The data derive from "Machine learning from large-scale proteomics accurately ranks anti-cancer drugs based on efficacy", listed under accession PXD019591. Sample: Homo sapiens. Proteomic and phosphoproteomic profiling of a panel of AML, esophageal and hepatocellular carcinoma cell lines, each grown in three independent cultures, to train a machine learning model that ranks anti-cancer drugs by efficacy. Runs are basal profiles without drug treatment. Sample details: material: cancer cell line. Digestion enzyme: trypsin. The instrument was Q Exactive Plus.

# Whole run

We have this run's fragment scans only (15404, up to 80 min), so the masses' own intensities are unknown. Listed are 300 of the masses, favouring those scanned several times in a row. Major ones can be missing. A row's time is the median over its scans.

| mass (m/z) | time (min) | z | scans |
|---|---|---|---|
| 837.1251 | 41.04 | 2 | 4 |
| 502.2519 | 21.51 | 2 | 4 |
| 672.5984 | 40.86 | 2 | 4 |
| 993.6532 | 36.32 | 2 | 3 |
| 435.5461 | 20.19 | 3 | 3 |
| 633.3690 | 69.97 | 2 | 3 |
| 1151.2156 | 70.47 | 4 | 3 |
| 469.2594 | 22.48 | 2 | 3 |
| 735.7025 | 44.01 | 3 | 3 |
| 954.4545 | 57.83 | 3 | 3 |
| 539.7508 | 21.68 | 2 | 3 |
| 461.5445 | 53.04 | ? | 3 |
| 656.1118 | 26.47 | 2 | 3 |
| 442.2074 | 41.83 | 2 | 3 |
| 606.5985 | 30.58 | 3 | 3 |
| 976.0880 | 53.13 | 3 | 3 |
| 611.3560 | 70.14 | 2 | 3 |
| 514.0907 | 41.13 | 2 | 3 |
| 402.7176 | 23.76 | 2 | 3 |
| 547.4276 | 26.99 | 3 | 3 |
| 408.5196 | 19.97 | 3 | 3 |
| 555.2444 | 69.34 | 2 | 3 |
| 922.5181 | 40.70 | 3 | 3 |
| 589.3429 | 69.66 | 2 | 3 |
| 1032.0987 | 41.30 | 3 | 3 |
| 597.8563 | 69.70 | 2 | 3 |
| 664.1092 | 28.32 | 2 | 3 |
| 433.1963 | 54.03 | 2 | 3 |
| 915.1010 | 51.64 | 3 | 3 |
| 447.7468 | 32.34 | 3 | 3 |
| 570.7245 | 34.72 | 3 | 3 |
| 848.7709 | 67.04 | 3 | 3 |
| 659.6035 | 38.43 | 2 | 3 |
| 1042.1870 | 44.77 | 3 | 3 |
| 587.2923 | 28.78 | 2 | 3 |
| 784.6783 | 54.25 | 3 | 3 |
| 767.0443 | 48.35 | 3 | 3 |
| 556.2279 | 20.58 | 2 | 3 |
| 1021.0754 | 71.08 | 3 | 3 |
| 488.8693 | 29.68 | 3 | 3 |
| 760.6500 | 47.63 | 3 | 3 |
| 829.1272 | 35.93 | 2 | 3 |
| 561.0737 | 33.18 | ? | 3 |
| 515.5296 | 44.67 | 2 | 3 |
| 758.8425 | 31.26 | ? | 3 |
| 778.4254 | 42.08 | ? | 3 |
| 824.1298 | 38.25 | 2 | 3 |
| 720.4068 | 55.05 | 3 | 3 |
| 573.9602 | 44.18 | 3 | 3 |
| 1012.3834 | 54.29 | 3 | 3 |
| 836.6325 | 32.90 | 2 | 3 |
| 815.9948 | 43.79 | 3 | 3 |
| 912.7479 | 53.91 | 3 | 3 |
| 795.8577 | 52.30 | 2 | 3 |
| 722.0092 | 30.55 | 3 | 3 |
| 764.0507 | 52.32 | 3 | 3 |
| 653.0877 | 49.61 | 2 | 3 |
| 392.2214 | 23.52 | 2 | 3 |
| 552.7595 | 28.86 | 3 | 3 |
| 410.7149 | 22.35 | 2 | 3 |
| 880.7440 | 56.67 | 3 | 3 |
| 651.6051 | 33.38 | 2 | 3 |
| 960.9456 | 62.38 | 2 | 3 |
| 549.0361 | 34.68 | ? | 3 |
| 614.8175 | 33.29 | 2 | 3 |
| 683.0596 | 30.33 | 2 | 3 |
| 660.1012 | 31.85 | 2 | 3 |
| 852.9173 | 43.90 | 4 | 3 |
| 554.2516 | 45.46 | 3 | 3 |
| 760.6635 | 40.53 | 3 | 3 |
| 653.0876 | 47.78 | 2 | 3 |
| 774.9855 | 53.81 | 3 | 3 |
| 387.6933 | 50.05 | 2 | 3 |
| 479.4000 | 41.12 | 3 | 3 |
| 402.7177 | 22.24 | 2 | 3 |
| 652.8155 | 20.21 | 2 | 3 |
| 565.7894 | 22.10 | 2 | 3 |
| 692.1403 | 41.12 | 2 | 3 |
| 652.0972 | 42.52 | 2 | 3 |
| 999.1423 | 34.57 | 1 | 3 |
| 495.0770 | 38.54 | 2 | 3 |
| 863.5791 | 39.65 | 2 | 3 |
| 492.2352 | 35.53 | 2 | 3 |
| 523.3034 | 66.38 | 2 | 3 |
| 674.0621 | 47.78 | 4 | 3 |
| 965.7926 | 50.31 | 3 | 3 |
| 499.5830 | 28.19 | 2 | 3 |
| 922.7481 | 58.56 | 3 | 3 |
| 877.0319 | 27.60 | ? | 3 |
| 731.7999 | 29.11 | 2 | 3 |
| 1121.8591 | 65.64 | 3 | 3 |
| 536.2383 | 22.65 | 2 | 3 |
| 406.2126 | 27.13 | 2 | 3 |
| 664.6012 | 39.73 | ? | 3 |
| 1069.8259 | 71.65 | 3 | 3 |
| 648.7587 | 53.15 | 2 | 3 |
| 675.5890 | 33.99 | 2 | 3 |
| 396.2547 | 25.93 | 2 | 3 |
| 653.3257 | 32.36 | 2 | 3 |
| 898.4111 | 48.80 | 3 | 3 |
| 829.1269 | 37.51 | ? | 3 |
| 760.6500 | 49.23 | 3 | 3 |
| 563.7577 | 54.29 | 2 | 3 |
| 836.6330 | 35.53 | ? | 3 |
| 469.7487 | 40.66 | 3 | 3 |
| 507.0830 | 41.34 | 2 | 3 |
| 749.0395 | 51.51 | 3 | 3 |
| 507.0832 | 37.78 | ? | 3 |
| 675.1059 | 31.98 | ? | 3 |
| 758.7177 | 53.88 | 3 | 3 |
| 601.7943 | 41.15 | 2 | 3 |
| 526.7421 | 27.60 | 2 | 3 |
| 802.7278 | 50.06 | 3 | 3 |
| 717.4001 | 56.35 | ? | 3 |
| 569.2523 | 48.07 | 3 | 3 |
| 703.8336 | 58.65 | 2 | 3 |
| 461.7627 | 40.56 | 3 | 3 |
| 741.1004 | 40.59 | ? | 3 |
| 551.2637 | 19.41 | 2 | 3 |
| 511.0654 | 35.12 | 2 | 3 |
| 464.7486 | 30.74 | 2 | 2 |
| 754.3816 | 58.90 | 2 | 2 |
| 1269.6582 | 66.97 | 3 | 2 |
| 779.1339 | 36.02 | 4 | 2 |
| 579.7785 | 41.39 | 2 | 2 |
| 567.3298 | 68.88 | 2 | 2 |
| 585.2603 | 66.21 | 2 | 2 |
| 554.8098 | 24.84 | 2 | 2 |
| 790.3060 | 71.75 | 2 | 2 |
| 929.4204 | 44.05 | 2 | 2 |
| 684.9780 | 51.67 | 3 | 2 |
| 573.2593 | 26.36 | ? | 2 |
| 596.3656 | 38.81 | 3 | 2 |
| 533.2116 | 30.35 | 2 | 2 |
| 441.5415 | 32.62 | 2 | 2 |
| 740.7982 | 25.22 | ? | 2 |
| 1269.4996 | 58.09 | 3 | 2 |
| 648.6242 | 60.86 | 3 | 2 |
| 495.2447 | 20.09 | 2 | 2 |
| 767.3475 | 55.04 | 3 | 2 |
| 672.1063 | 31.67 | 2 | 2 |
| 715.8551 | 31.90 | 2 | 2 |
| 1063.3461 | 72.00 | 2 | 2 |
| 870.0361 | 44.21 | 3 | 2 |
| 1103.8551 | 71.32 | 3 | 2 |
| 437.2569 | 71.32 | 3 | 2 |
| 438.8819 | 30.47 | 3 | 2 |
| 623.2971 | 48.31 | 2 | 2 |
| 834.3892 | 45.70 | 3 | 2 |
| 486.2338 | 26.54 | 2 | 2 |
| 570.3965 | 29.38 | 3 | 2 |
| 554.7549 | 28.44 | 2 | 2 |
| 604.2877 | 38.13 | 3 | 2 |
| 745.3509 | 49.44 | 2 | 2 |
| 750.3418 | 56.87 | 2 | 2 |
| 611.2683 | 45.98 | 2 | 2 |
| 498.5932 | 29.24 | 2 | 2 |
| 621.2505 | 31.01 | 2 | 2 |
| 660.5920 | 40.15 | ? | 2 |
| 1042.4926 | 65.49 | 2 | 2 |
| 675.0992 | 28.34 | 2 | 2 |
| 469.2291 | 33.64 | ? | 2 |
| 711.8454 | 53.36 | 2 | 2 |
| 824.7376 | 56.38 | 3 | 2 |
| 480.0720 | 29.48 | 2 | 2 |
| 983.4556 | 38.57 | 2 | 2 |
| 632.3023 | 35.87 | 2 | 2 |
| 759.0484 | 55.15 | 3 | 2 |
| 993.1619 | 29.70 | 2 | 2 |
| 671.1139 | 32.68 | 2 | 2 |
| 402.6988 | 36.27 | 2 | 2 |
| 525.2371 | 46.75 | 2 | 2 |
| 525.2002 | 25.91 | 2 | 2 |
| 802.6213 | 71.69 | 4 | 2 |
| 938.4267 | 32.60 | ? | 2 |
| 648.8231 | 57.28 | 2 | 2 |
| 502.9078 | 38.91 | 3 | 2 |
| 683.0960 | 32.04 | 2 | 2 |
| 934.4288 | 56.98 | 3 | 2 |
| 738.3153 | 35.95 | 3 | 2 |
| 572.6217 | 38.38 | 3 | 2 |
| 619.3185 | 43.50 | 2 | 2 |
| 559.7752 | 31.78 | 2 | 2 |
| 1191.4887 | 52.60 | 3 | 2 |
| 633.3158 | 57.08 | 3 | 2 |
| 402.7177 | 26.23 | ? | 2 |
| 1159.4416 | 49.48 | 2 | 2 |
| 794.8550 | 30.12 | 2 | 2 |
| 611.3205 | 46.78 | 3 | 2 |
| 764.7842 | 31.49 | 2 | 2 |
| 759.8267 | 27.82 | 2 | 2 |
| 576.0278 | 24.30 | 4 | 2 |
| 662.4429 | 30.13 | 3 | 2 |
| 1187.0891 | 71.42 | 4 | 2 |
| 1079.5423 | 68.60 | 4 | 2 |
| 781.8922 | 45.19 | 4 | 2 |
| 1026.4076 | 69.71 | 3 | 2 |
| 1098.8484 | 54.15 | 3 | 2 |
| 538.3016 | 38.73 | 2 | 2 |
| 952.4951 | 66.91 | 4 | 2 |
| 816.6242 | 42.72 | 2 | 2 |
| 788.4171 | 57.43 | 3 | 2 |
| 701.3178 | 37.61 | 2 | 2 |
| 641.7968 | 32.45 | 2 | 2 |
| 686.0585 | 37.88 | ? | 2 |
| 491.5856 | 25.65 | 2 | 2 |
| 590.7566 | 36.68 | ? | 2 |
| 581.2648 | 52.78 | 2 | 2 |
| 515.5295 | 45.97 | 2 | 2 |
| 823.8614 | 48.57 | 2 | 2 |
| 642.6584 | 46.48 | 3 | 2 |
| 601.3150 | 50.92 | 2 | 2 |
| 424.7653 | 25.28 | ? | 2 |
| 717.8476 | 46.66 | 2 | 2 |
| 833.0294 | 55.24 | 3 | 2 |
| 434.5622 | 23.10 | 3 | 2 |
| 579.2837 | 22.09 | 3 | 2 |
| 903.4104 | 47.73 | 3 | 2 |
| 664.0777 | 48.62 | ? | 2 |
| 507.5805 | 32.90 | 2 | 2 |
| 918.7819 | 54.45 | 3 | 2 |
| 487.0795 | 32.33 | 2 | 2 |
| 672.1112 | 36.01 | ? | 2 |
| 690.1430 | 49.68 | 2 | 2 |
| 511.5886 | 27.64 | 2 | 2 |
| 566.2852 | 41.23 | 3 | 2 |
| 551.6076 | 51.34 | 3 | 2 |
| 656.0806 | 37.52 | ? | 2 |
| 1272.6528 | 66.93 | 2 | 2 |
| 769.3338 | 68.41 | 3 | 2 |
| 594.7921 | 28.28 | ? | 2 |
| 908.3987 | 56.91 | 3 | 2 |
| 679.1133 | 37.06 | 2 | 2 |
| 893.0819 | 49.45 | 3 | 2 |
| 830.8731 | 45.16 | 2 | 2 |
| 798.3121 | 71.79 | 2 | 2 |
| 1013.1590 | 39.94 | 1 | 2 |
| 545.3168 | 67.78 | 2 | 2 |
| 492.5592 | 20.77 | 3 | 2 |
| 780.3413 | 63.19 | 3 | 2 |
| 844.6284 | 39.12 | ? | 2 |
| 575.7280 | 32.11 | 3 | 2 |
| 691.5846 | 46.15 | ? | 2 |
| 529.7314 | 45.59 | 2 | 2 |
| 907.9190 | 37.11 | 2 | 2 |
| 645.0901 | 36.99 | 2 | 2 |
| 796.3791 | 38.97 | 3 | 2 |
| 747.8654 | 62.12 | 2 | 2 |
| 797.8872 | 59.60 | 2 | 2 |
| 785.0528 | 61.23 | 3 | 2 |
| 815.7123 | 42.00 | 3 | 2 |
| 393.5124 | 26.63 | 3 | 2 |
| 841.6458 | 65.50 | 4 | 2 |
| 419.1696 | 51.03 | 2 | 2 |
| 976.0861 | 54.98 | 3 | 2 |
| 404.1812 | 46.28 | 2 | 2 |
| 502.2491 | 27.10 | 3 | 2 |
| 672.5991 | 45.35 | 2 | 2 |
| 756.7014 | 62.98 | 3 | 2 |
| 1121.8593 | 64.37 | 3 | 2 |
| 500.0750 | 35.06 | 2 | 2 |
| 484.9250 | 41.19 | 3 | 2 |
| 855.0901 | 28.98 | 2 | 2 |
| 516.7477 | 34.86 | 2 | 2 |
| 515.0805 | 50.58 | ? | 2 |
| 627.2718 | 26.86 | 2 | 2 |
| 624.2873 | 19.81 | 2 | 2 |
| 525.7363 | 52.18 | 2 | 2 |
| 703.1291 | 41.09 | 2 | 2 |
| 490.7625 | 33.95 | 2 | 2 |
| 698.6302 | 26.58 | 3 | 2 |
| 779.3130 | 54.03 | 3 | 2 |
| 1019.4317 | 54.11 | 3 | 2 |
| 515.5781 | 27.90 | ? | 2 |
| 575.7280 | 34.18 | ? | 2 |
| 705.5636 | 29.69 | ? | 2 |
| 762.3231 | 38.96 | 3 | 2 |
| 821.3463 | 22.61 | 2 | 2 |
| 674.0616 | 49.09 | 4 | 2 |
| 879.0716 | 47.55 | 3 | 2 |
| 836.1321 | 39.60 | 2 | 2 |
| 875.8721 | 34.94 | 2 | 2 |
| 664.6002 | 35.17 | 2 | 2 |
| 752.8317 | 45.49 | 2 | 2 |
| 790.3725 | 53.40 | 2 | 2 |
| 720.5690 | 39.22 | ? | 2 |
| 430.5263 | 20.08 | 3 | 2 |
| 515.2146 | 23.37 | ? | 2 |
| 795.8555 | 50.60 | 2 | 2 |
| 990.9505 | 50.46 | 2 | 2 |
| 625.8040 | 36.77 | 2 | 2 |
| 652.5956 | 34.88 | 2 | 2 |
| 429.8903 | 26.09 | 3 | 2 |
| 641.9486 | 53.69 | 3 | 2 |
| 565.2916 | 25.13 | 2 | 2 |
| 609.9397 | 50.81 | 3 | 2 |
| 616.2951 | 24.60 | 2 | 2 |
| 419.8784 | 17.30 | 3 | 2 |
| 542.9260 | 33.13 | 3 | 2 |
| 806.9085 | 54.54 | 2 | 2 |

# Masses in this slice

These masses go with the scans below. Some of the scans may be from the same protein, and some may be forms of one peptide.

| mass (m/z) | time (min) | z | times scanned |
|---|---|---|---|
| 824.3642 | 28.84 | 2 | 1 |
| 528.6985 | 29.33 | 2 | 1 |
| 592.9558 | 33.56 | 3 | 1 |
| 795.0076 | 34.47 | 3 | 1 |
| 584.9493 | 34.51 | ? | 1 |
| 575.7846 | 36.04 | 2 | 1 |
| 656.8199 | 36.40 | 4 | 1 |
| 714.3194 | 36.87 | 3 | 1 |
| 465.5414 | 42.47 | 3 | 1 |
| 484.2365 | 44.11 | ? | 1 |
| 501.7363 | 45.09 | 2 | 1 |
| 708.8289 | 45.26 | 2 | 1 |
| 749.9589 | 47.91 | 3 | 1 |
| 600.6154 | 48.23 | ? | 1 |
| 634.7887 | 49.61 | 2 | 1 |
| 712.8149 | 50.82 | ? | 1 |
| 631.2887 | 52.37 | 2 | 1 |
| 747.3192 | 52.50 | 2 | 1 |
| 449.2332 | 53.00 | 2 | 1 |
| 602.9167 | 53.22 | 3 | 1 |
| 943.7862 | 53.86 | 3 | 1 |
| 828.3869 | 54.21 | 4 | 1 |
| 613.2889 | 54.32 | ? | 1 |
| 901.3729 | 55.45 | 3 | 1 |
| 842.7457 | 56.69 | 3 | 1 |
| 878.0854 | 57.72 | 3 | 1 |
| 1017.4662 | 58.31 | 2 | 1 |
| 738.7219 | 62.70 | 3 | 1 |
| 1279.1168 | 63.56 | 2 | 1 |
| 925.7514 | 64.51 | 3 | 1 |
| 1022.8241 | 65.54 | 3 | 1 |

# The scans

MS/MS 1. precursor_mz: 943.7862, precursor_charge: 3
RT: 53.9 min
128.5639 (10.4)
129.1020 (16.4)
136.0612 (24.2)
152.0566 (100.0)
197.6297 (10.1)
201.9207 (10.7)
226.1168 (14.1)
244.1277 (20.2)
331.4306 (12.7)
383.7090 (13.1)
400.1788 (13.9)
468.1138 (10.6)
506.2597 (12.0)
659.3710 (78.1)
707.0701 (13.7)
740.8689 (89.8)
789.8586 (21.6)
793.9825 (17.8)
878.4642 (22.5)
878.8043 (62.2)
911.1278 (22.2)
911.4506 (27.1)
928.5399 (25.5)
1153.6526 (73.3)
Assignment: KDLS(ph)LGLDDSRTNT(ph)PQGVLPSSQLK
P(correct): 0.20
Competing matches: KDLSLGLDDS(ph)RTNT(ph)PQGVLPSSQLK, 0.15; KDLSLGLDDSRT(ph)NT(ph)PQGVLPSSQLK, 0.10; KDLS(ph)LGLDDS(ph)RTNTPQGVLPSSQLK, 0.05; another sequence or form, 0.50
Fragment annotation (top candidate): 659.37 y6, 1153.65 y11, 928.54 y9, 911.13 parent-H3PO4^3+, 789.86 b14-H3PO4^2+, 244.13 b2, 129.10 y1-H2O, 226.12 b2-H2O

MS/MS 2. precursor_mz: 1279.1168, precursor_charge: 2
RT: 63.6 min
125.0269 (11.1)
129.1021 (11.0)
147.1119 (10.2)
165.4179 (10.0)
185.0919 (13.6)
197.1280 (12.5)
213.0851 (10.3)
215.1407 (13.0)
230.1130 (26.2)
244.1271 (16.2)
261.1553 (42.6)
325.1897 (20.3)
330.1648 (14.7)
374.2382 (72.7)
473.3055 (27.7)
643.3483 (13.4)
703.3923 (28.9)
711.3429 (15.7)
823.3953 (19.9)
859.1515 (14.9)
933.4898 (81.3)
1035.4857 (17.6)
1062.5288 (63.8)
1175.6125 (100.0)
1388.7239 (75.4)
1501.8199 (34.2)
Assignment: LTQTSS(ph)TEQLNVLETETEVLNK
P(correct): 0.25
Competing matches: LTQTS(ph)STEQLNVLETETEVLNK, 0.25; LT(ph)QTSSTEQLNVLETETEVLNK, 0.20; LTQTSST(ph)EQLNVLETETEVLNK, 0.15; another sequence or form, 0.15
Fragment annotation (top candidate): 1175.61 y10, 933.49 y8, 1388.72 y12, 374.24 y3, 1062.53 y9, 261.16 y2, 1501.82 y13, 703.39 y6, 473.31 y4, 230.11 int TQ, 325.19 b3-H2O, 244.13 y2-NH3, 330.16 int TEV, 215.14 b2, 197.13 b2-H2O, 129.10 y1-H2O, 147.11 y1

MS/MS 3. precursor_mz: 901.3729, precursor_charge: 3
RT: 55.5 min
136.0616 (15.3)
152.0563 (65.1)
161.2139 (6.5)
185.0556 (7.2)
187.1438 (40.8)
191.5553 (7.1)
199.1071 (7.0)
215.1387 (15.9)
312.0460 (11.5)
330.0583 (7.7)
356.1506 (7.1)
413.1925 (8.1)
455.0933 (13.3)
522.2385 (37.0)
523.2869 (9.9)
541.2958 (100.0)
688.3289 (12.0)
Assignment: TLS(ph)VAAAFNEDEDSEPEEM(ox)PPEAK
P(correct): 0.35
Competing matches: TLSVAAAFNEDEDS(ph)EPEEM(ox)PPEAK, 0.25; another sequence or form, 0.40
Fragment annotation (top candidate): 541.30 y5, 187.14 a2, 522.24 y9^2+, 215.14 b2, 688.33 y6, 523.29 y5-H2O

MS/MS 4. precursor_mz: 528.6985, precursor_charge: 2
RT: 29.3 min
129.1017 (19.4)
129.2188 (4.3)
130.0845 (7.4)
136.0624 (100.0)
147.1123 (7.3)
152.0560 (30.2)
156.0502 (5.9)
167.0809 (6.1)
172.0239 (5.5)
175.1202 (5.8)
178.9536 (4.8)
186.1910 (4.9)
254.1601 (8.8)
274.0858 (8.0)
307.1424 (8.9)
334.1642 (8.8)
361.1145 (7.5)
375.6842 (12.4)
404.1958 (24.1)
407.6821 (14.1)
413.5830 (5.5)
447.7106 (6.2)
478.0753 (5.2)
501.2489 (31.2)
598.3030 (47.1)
Assignment: SGM(ox)S(ph)PPPC(cam)K
P(correct): 0.98
Competing matches: none in contention
Fragment annotation: 598.30 y5, 501.25 y4, 404.20 y3, 129.10 y1-H2O, 407.68 y7-H3PO4^2+, 307.14 y2, 334.16 y6-H3PO4^2+, 274.09 b3-H2O, 361.11 b4-H3PO4, 130.08 y1-NH3, 147.11 y1

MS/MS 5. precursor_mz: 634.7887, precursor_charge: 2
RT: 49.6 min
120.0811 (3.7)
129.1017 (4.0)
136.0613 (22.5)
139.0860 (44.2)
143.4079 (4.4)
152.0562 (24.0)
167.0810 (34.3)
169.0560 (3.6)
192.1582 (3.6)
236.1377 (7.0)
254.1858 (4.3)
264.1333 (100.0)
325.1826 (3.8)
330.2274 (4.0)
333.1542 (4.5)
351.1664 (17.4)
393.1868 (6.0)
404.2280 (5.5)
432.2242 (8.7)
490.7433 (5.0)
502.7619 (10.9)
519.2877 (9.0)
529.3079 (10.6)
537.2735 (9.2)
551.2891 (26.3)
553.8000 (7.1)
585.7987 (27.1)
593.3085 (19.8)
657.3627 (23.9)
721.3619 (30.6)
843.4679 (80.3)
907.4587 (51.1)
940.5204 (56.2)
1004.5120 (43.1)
Assignment: S(ph)PPSVQSLAM(ox)R
P(correct): 0.99
Competing matches: none in contention
Fragment annotation: 264.13 b3-H3PO4, 843.47 y8-CH4SO, 940.52 y9-CH4SO, 907.46 y8, 1004.51 y9, 167.08 b2-H3PO4, 721.36 y6, 585.80 parent-H3PO4^2+, 551.29 y10^2+, 657.36 y6-CH4SO, 593.31 y5, 351.17 b4-H3PO4, 502.76 y9^2+, 529.31 y5-CH4SO, 519.29 y10-CH4SO^2+, 393.19 y3

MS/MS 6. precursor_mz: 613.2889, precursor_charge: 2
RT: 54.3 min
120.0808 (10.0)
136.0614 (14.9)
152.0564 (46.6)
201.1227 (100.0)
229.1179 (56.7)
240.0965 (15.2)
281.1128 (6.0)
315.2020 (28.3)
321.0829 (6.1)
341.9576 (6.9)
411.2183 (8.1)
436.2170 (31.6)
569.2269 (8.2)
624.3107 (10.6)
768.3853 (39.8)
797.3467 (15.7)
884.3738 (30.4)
Assignment: DLISLDSS(ph)PAK
P(correct): 0.75
Competing matches: DLISLDS(ph)SPAK, 0.25
Fragment annotation (top candidate): 201.12 a2, 229.12 b2, 884.37 y8, 315.20 y3, 797.35 y7, 569.23 y5, 411.22 b4-H2O

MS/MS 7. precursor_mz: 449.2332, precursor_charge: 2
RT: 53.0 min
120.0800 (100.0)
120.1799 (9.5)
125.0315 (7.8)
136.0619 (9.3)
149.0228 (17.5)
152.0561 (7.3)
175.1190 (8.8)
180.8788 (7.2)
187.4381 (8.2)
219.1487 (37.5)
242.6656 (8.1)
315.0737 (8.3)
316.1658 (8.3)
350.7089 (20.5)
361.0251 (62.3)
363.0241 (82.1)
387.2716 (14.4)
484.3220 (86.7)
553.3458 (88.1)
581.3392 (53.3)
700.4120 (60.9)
Assignment: Y(ph)AVPVLR
P(correct): 0.98
Competing matches: none in contention
Fragment annotation: 484.32 y4, 387.27 y3, 175.12 y1, 315.07 b2, 242.67 y4^2+

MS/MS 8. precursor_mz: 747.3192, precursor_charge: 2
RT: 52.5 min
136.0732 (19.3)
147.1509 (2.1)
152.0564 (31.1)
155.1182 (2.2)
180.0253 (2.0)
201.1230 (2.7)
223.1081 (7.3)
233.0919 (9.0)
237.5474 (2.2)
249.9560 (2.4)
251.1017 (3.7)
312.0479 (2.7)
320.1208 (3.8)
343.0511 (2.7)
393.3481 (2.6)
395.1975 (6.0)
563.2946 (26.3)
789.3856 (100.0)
Assignment: YSSSS(ph)IPEPFGSR
P(correct): 0.35
Competing matches: YSS(ph)SSIPEPFGSR, 0.25; YSSS(ph)SIPEPFGSR, 0.20; YS(ph)SSSIPEPFGSR, 0.10
Fragment annotation (top candidate): 789.39 y7, 563.29 y5, 136.07 immonium Y, 233.09 b2-H2O, 223.11 a2, 395.20 y7^2+, 320.12 b3-H2O, 251.10 b2

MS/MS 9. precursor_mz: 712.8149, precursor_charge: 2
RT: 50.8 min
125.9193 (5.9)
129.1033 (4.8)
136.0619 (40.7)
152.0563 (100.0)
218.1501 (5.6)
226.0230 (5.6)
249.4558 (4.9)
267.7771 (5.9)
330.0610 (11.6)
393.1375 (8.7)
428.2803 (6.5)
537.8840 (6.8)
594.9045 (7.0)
Assignment: S(ph)PSDLHIS(ph)PLAK
P(correct): 0.45
Competing matches: S(ph)PS(ph)DLHISPLAK, 0.10; SPS(ph)DLHIS(ph)PLAK, 0.05; another sequence or form, 0.40
Fragment annotation (top candidate): 428.28 y4, 218.15 y2, 129.10 y1-H2O

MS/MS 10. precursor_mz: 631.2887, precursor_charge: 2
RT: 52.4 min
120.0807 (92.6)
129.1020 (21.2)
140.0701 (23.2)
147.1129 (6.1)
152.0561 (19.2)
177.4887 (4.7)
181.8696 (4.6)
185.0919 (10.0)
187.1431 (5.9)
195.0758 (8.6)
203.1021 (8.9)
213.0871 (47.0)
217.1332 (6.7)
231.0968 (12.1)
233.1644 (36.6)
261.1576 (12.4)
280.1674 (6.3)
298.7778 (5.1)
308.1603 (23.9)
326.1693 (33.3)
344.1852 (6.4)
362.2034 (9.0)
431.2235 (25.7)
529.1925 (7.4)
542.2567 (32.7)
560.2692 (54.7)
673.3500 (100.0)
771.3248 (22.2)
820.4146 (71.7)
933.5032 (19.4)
Assignment: ETLFLES(ph)TNK
P(correct): 0.99
Competing matches: none in contention
Fragment annotation: 673.35 y6-H3PO4, 120.08 immonium F, 820.41 y7-H3PO4, 560.27 y5-H3PO4, 213.09 b2-H2O, 326.17 b3-H2O, 431.22 y4-H3PO4, 771.32 y6, 129.10 y1-H2O, 933.50 y8-H3PO4, 261.16 y2, 231.10 b2, 362.20 y3, 203.10 a2, 529.19 y4, 344.19 b3, 147.11 y1

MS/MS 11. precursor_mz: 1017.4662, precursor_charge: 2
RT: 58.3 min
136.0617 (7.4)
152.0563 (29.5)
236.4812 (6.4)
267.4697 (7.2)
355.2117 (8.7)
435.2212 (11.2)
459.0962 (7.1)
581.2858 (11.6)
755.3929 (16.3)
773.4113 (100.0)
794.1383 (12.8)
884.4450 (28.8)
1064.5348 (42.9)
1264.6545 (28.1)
Assignment: LSC(cam)S(ph)ELSLYQPLQNSSK
P(correct): 0.45
Competing matches: LS(ph)C(cam)SELSLYQPLQNSSK, 0.45
Fragment annotation (top candidate): 773.41 y7, 1064.53 y9, 884.45 y8-NH3, 1264.65 y11, 755.39 y7-H2O, 435.22 y4

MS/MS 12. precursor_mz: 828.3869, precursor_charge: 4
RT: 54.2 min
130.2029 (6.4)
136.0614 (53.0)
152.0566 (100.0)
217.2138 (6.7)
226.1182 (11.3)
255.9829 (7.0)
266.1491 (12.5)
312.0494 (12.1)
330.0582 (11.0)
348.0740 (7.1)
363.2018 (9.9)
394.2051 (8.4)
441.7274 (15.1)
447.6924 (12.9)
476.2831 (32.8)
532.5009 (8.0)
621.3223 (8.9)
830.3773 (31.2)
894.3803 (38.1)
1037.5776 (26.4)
Assignment: AGPPAPAPPAPIPPPAPSQSS(ph)PPEQPQSM(ox)EMR
P(correct): 0.35
Competing matches: AGPPAPAPPAPIPPPAPSQS(ph)SPPEQPQSM(ox)EMR, 0.10; AGPPAPAPPAPIPPPAPS(ph)QSSPPEQPQSM(ox)EMR, 0.05; another sequence or form, 0.50
Fragment annotation (top candidate): 894.38 y7, 476.28 int PPAPI, 830.38 y7-CH4SO, 1037.58 b12, 447.69 y7^2+, 266.15 int PPA, 226.12 b3, 363.20 int PPAP, 394.21 b5

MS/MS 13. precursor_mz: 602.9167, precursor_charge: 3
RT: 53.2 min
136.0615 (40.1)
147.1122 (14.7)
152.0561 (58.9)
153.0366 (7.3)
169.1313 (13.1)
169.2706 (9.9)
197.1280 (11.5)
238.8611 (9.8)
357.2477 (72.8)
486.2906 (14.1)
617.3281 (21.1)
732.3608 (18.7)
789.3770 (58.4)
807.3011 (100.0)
Assignment: T(ph)LDRS(ph)GDLGDMEPLK
P(correct): 0.99
Competing matches: none in contention
Fragment annotation: 807.30 b7-H3PO4, 357.25 y3, 789.38 y7, 617.33 y5, 732.36 y6, 147.11 y1, 486.29 y4, 197.13 b2-H3PO4

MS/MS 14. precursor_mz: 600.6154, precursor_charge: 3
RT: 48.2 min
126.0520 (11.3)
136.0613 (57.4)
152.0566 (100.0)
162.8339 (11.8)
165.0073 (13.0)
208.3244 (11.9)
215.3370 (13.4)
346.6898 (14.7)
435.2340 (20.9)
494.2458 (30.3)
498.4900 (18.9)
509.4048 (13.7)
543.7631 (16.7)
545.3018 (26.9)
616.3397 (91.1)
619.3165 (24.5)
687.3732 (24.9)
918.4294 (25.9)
Assignment: (ac)-AALHTTPDS(ph)PAAQLER
P(correct): 0.40
Competing matches: (ac)-AALHTT(ph)PDSPAAQLER, 0.35; (ac)-AALHT(ph)TPDSPAAQLER, 0.15
Fragment annotation (top candidate): 616.34 y5, 545.30 y4, 918.43 b9-H3PO4, 687.37 y6, 619.32 b6-H2O, 435.23 b4, 543.76 b11-H3PO4^2+

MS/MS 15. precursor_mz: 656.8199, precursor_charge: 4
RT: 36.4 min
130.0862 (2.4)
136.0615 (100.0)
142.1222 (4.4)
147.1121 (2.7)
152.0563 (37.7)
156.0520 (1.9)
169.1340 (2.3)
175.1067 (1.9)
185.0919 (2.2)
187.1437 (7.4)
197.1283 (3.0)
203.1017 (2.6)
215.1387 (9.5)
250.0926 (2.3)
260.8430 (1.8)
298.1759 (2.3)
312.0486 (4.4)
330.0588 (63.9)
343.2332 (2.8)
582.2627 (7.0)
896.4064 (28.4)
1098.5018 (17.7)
Assignment: not identified

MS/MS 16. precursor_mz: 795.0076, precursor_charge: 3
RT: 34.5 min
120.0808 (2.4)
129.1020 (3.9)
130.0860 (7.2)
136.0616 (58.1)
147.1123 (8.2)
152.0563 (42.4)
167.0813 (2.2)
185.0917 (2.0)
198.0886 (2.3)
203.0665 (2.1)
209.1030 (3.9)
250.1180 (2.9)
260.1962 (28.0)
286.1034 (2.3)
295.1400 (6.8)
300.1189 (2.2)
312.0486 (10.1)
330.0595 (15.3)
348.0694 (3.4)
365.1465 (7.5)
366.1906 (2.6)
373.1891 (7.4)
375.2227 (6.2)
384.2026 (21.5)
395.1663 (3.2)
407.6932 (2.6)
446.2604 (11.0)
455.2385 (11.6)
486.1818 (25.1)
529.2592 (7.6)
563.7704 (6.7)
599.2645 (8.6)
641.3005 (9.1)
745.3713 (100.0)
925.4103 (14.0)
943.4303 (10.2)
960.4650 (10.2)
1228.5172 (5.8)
Assignment: FVHAADSSQSES(ph)PSQPSDADIK
P(correct): 0.90
Competing matches: none in contention
Fragment annotation: 745.37 y7, 260.20 y2, 486.18 int PSDAD, 384.20 b3, 925.41 b9-H2O, 455.24 b4, 446.26 y4, 960.47 y9, 943.43 b9, 641.30 b6, 599.26 int PSDADI, 147.11 y1, 529.26 y10^2+, 373.19 y7^2+, 130.09 y1-NH3, 563.77 y11-H3PO4^2+, 375.22 y3, 1228.52 b12-H3PO4, 209.10 int HA, 129.10 y1-H2O, 395.17 int HAAD, 366.19 b3-H2O, 120.08 immonium F, 167.08 int PS-H2O, 300.12 int PSD, 203.07 int DS, 185.09 int PS

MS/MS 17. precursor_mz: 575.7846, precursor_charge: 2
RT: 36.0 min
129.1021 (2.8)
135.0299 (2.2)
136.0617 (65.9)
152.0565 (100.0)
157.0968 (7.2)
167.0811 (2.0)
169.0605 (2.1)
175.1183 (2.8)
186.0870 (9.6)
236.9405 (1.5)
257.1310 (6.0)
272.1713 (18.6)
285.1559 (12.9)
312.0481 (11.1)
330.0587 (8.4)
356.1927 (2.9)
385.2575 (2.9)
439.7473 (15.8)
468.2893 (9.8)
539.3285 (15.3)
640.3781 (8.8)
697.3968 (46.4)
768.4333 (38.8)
Assignment: VGQAGTAT(ph)LPR
P(correct): 0.95
Competing matches: none in contention
Fragment annotation: 697.40 y7-H3PO4, 768.43 y8-H3PO4, 272.17 y2, 539.33 y5-H3PO4, 285.16 b3, 468.29 y4-H3PO4, 186.09 int GQ, 640.38 y6-H3PO4, 157.10 b2, 385.26 y3, 356.19 b4, 175.12 y1, 129.10 a2

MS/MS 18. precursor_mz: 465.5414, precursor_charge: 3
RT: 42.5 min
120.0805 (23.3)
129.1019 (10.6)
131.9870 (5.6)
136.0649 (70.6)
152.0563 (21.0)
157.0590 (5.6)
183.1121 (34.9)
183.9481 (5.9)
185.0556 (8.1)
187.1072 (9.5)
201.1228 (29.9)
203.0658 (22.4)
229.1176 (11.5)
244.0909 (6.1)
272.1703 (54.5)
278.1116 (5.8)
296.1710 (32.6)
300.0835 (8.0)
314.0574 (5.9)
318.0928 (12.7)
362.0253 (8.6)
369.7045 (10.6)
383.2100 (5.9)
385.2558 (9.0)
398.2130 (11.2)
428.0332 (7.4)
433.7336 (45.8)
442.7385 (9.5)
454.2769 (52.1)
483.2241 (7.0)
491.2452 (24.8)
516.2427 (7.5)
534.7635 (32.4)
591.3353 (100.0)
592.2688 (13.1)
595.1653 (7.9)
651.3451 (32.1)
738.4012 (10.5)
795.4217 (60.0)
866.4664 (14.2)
Assignment: LDSDAGFHS(ph)LPR
P(correct): 0.98
Competing matches: none in contention
Fragment annotation: 591.34 y5-H3PO4, 795.42 y7-H3PO4, 272.17 y2, 454.28 y4-H3PO4, 433.73 y8-H3PO4^2+, 296.17 y5-H3PO4^2+, 534.76 y10-H3PO4^2+, 201.12 a2, 491.25 y9-H3PO4^2+, 120.08 immonium F, 203.07 int DS, 866.47 y8-H3PO4, 592.27 y11-H3PO4^2+, 318.09 int DSD, 229.12 b2, 398.21 y7-H3PO4^2+, 369.70 y6-H3PO4^2+, 738.40 y6-H3PO4, 385.26 y3, 185.06 int DS-H2O, 300.08 int DSD-H2O, 244.09 int DAG

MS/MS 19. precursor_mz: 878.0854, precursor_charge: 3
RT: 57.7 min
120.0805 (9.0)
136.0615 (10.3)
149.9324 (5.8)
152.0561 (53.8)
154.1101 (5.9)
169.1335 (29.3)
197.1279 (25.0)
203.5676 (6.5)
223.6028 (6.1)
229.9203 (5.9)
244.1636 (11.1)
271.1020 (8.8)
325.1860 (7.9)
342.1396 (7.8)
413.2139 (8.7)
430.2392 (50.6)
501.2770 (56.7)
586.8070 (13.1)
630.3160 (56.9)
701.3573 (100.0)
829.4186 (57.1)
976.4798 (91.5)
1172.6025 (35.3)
Assignment: S(ph)NSAPLIHGLSDTSPVFQAEAPSAR
P(correct): 0.35
Competing matches: SNSAPLIHGLSDTS(ph)PVFQAEAPSAR, 0.20; SNS(ph)APLIHGLSDTSPVFQAEAPSAR, 0.20; SNSAPLIHGLS(ph)DTSPVFQAEAPSAR, 0.10; another sequence or form, 0.15
Fragment annotation (top candidate): 701.36 y7, 976.48 y9, 829.42 y8, 630.32 y6, 501.28 y5, 430.24 y4, 1172.60 y11, 169.13 int PV-CO, 197.13 int PV, 586.81 y11^2+, 120.08 immonium F, 271.10 b3-H3PO4, 413.21 y4-NH3, 342.14 b4-H3PO4

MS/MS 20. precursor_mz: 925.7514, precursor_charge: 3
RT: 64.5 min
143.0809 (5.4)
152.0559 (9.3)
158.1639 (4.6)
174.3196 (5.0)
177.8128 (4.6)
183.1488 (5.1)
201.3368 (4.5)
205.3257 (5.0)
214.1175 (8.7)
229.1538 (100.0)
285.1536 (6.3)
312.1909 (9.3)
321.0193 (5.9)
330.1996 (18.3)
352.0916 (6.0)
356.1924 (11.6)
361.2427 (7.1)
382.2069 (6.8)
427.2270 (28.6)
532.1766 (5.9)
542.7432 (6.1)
Assignment: AAAAAAAATM(ox)ALAAPSS(ph)PTPES(ph)PTMLTK
P(correct): 0.20
Competing matches: AAAAAAAATM(ox)ALAAPSSPT(ph)PES(ph)PTMLTK, 0.10; AAAAAAAATM(ox)ALAAPS(ph)SPTPES(ph)PTMLTK, 0.05; another sequence or form, 0.65
Fragment annotation (top candidate): 427.23 b6, 356.19 b5, 214.12 b3, 361.24 y3, 285.15 b4, 352.09 int PSS(ph), 143.08 b2

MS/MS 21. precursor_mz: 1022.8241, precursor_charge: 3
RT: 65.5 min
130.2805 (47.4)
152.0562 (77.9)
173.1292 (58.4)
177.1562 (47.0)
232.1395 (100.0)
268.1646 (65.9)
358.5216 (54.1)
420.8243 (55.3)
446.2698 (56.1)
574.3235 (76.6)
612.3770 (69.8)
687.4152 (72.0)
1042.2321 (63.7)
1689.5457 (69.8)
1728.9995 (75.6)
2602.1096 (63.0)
Assignment: TVQPVAMGPDGLPVDASSVSNNY(ph)IQTLGR
P(correct): 0.20
Competing matches: TVQPVAMGPDGLPVDASSVS(ph)NNYIQTLGR, 0.15; TVQPVAMGPDGLPVDASS(ph)VSNNYIQTLGR, 0.10; TVQPVAMGPDGLPVDAS(ph)SVSNNYIQTLGR, 0.05; another sequence or form, 0.50
Fragment annotation (top candidate): 232.14 y2, 574.32 y5, 687.42 y6, 268.16 int PVA, 173.13 a2, 446.27 y4

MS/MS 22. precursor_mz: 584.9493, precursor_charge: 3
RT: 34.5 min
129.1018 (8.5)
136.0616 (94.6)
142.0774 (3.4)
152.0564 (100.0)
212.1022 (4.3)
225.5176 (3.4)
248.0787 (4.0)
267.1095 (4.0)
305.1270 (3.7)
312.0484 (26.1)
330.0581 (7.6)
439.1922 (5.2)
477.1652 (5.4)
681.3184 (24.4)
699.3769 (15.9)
Assignment: HETALEMQNPNLNNK
P(correct): 0.90
Competing matches: none in contention
Fragment annotation: 681.32 b6, 699.38 y6, 129.10 y1-H2O, 439.19 b4, 267.11 b2

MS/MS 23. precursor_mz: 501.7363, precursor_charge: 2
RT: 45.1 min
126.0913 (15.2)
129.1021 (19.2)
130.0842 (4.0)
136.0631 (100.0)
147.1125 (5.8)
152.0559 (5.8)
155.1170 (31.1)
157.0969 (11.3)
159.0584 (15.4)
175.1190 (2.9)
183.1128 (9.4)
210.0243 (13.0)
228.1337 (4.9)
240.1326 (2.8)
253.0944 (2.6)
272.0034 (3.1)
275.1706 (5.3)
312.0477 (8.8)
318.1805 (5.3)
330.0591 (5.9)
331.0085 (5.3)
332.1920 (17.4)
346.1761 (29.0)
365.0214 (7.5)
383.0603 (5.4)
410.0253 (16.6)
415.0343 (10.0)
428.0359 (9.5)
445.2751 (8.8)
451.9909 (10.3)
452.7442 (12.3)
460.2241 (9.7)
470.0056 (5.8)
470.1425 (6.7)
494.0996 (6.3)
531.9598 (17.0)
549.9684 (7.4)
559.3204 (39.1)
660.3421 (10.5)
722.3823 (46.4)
Assignment: S(ph)LYNLGGAK
P(correct): 0.99
Competing matches: none in contention
Fragment annotation: 722.38 y7, 559.32 y6, 346.18 b3-H3PO4, 129.10 y1-H2O, 332.19 y4, 452.74 parent-H3PO4^2+, 183.11 b2-H3PO4, 445.28 y5, 147.11 y1, 275.17 y3, 228.13 int LGG, 130.08 y1-NH3, 253.09 a2

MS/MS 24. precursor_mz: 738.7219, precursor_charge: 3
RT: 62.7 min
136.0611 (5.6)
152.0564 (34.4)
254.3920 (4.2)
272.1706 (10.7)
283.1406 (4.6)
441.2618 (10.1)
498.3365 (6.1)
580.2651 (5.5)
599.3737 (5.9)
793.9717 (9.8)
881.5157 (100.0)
Assignment: LGAQT(ph)PVGVSTLEPGQTLLPR
P(correct): 0.35
Competing matches: LGAQTPVGVS(ph)TLEPGQTLLPR, 0.15; LGAQTPVGVST(ph)LEPGQTLLPR, 0.10; another sequence or form, 0.40
Fragment annotation (top candidate): 881.52 y8, 272.17 y2, 441.26 y8^2+, 498.34 y4, 283.14 int PGQ

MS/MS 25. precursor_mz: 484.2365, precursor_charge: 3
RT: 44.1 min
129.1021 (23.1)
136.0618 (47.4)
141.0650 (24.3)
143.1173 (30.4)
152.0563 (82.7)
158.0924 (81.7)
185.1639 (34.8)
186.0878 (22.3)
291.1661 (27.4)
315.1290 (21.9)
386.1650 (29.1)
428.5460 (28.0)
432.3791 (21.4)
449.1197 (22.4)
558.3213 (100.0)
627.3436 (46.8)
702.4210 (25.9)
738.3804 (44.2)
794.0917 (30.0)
Assignment: NAEAVLQS(ph)PGLSGK
P(correct): 0.90
Competing matches: none in contention
Fragment annotation: 558.32 y6, 158.09 a2, 627.34 y7-H3PO4, 386.17 b4, 291.17 y3, 129.10 y1-H2O, 186.09 b2, 315.13 b3

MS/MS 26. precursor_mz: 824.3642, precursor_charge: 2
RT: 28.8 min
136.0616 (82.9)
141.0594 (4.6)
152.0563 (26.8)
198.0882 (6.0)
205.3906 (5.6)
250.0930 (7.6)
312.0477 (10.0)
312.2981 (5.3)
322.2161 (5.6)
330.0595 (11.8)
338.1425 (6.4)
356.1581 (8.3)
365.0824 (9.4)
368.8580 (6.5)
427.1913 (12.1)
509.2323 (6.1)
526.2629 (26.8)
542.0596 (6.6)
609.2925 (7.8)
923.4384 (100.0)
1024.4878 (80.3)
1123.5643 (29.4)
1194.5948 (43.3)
Assignment: S(ph)QSAAVTPSSTTSSTR
P(correct): 0.85
Competing matches: another sequence or form, 0.15
Fragment annotation: 923.44 y9, 1024.49 y10, 1194.59 y12, 1123.56 y11, 526.26 b6-H3PO4, 427.19 b5-H3PO4, 365.08 b3-H2O, 356.16 b4-H3PO4, 198.09 b2-H3PO4

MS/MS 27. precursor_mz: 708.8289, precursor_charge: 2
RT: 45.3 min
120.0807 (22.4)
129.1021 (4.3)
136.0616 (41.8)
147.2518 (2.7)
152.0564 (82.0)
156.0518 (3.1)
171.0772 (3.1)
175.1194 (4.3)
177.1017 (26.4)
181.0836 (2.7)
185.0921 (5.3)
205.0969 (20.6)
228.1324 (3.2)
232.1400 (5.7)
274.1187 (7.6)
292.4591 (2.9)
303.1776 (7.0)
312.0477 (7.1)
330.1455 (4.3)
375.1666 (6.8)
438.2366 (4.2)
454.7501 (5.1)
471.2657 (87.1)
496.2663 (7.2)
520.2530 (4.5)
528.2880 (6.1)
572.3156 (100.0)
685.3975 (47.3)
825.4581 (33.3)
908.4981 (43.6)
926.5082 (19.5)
Assignment: GFSTTS(ph)AITPAAGR
P(correct): 0.95
Competing matches: none in contention
Fragment annotation: 572.32 y6, 471.27 y5, 685.40 y7, 825.46 y9-H3PO4, 177.10 a2, 120.08 immonium F, 205.10 b2, 926.51 y10-H3PO4, 274.12 b3-H2O, 303.18 y3, 375.17 b4-H2O, 232.14 y2, 175.12 y1

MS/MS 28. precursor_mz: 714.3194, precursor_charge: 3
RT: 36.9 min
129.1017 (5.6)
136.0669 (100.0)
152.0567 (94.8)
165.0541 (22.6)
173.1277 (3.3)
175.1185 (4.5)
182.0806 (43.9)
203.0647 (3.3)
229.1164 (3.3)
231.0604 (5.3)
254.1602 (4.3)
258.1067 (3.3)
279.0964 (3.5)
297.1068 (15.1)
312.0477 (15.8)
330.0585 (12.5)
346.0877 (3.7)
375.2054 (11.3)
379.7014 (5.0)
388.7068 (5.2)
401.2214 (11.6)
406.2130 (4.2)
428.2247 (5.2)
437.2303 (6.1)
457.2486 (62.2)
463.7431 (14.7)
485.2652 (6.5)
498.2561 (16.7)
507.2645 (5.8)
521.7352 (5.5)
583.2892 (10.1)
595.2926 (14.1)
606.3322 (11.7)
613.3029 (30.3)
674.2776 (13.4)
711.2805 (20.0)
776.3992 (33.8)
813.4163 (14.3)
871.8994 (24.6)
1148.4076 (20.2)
Assignment: RPPGPTTS(ph)PASTSLSS(ph)PGQR
P(correct): 0.55
Competing matches: RPPGPTT(ph)SPASTSLSS(ph)PGQR, 0.20; RPPGPTTS(ph)PASTSLS(ph)SPGQR, 0.10; another sequence or form, 0.15
Fragment annotation (top candidate): 457.25 y4, 776.40 b8-H3PO4, 613.30 y6-H3PO4, 711.28 y6, 813.42 y8-H3PO4, 606.33 b6, 437.23 b9-H3PO4^2+, 521.74 b10^2+, 388.71 b8-H3PO4^2+, 175.12 y1, 254.16 b2

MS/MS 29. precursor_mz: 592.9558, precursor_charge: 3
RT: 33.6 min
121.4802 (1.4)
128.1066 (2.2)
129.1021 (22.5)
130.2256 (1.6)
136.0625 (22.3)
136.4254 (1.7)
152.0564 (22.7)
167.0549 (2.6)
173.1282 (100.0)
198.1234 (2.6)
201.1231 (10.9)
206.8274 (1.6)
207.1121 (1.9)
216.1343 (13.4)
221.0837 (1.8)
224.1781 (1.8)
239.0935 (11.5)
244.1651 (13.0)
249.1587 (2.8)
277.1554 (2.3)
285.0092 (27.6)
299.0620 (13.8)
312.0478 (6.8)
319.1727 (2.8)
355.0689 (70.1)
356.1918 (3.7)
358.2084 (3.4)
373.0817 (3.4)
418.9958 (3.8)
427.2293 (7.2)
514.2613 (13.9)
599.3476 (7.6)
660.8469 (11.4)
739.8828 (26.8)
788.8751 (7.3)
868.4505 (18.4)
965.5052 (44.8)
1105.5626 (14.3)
Assignment: SISASKAS(ph)PPGDLQNPK
P(correct): 0.95
Competing matches: none in contention
Fragment annotation: 173.13 a2, 965.51 y9, 739.88 y15-H3PO4^2+, 129.10 y1-H2O, 868.45 y8, 1105.56 y11-H3PO4, 216.13 int SK, 244.17 y2, 660.85 y13-H3PO4^2+, 201.12 b2, 599.35 y5, 788.88 y15^2+, 356.19 int LQN, 358.21 y3, 198.12 int SK-H2O

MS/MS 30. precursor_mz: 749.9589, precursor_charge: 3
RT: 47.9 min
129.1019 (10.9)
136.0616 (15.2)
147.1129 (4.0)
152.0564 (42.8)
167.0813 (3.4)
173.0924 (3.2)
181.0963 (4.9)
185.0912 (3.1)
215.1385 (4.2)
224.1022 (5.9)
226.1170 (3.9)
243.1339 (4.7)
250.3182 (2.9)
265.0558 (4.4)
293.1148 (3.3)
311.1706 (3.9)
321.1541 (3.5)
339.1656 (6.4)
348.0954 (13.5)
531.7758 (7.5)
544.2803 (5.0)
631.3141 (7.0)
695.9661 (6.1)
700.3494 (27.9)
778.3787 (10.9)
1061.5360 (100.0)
Assignment: unknown

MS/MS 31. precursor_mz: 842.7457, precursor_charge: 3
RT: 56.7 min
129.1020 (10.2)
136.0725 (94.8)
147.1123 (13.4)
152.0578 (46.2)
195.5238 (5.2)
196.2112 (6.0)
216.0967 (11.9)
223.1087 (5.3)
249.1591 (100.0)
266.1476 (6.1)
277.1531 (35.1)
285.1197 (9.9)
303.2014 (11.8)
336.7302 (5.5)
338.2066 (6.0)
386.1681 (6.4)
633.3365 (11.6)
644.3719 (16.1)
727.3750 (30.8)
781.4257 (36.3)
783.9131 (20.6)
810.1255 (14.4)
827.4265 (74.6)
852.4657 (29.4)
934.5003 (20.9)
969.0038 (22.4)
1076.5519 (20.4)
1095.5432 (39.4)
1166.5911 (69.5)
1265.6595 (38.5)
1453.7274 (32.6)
Assignment: IYSQS(ph)TLSLSTVANEAHNNLGVK
P(correct): 0.85
Competing matches: IYSQST(ph)LSLSTVANEAHNNLGVK, 0.10; IYS(ph)QSTLSLSTVANEAHNNLGVK, 0.05
Fragment annotation (top candidate): 249.16 a2, 827.43 y16^2+, 1166.59 y11, 1095.54 y10, 1265.66 y12, 781.43 y7, 277.15 b2, 1453.73 y14, 727.38 y14^2+, 852.47 y8, 969.00 y19-H3PO4^2+, 934.50 y18^2+, 783.91 y15^2+, 1076.55 y21-H3PO4^2+, 644.37 y6, 147.11 y1, 216.10 int SQ, 303.20 y3, 633.34 y12^2+, 129.10 y1-H2O, 386.17 int ANEA

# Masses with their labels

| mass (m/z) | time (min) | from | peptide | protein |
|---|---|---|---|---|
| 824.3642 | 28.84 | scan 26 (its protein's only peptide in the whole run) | S(ph)QSAAVTPSSTTSSTR | ADRM1 (rests on one peptide) |
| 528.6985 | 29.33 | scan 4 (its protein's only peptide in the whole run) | SGM(ox)S(ph)PPPC(cam)K | ESRP2 (rests on one peptide) |
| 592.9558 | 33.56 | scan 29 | SISASKAS(ph)PPGDLQNPK | DFFA |
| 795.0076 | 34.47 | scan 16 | FVHAADSSQSES(ph)PSQPSDADIK | NFIA |
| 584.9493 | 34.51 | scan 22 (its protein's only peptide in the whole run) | HETALEMQNPNLNNK | FAM111B (rests on one peptide) |
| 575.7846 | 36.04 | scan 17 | VGQAGTAT(ph)LPR | CTNND1 |
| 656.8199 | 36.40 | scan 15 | unlabelled | - |
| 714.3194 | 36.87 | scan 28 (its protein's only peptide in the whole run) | RPPGPTTS(ph)PASTSLSS(ph)PGQR (site uncertain) | PLCB3 (rests on one peptide) |
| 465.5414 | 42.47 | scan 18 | LDSDAGFHS(ph)LPR | NHSL1 (or a close relative) |
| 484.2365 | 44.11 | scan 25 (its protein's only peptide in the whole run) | NAEAVLQS(ph)PGLSGK | FLII (rests on one peptide) |
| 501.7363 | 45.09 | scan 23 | S(ph)LYNLGGAK | KRT75 (or a close relative), a contaminant |
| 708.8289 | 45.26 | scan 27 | GFSTTS(ph)AITPAAGR | KRT75 (or a close relative), a contaminant |
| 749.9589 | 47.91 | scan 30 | unlabelled | - |
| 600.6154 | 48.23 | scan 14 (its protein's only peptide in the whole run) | (ac)-AALHTTPDS(ph)PAAQLER (site uncertain) | ZNF316 (rests on one peptide) |
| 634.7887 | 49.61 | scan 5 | S(ph)PPSVQSLAM(ox)R | EHMT2 |
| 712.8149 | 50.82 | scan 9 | S(ph)PSDLHIS(ph)PLAK (only a guess) | WIZ, if the peptide is right |
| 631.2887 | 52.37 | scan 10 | ETLFLES(ph)TNK | RRAGC (or a close relative) |
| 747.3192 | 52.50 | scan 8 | YSSSS(ph)IPEPFGSR (site uncertain) | PPP1R13L |
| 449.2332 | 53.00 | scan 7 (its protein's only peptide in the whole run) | Y(ph)AVPVLR | PDIA5 (rests on one peptide) |
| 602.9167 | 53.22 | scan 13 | T(ph)LDRS(ph)GDLGDMEPLK | CTNND1 |
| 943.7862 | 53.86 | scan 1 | KDLS(ph)LGLDDSRTNT(ph)PQGVLPSSQLK (only a guess) | CDK13, if the peptide is right |
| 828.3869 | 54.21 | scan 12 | AGPPAPAPPAPIPPPAPSQSS(ph)PPEQPQSM(ox)EMR (only a guess) | PPP1R13L, if the peptide is right |
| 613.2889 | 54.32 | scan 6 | DLISLDSS(ph)PAK (site uncertain) | SOX13 |
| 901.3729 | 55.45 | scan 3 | TLS(ph)VAAAFNEDEDSEPEEM(ox)PPEAK (only a guess) | PCNP, if the peptide is right |
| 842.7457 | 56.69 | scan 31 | IYSQS(ph)TLSLSTVANEAHNNLGVK (site uncertain) | CAMSAP3 |
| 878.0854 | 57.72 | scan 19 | S(ph)NSAPLIHGLSDTSPVFQAEAPSAR (site uncertain) | PABIR1 |
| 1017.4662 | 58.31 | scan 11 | LSC(cam)S(ph)ELSLYQPLQNSSK (site uncertain) | PTPN13 |
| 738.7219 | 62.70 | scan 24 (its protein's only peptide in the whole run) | LGAQT(ph)PVGVSTLEPGQTLLPR (only a guess) | FARP2, if the peptide is right (rests on one peptide) |
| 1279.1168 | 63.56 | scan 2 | LTQTSS(ph)TEQLNVLETETEVLNK (site uncertain) | WDR44 |
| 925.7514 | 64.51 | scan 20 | AAAAAAAATM(ox)ALAAPSS(ph)PTPES(ph)PTMLTK (only a guess) | INCENP, if the peptide is right |
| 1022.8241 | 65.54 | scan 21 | TVQPVAMGPDGLPVDASSVSNNY(ph)IQTLGR (only a guess) | CTNND1, if the peptide is right |

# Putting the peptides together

- Scans 13 and 17: 2 peptides of Catenin delta-1 (CTNND1, O60716). These scans cover residues 194-204 and 916-930 of its 968 residues. Scan 21 may belong here too.
- Scans 23 and 27: 2 peptides of Keratin, type II cytoskeletal 75 (KRT75, O95678), a common contaminant. These scans cover residues 16-29 and 61-69 of its 551 residues.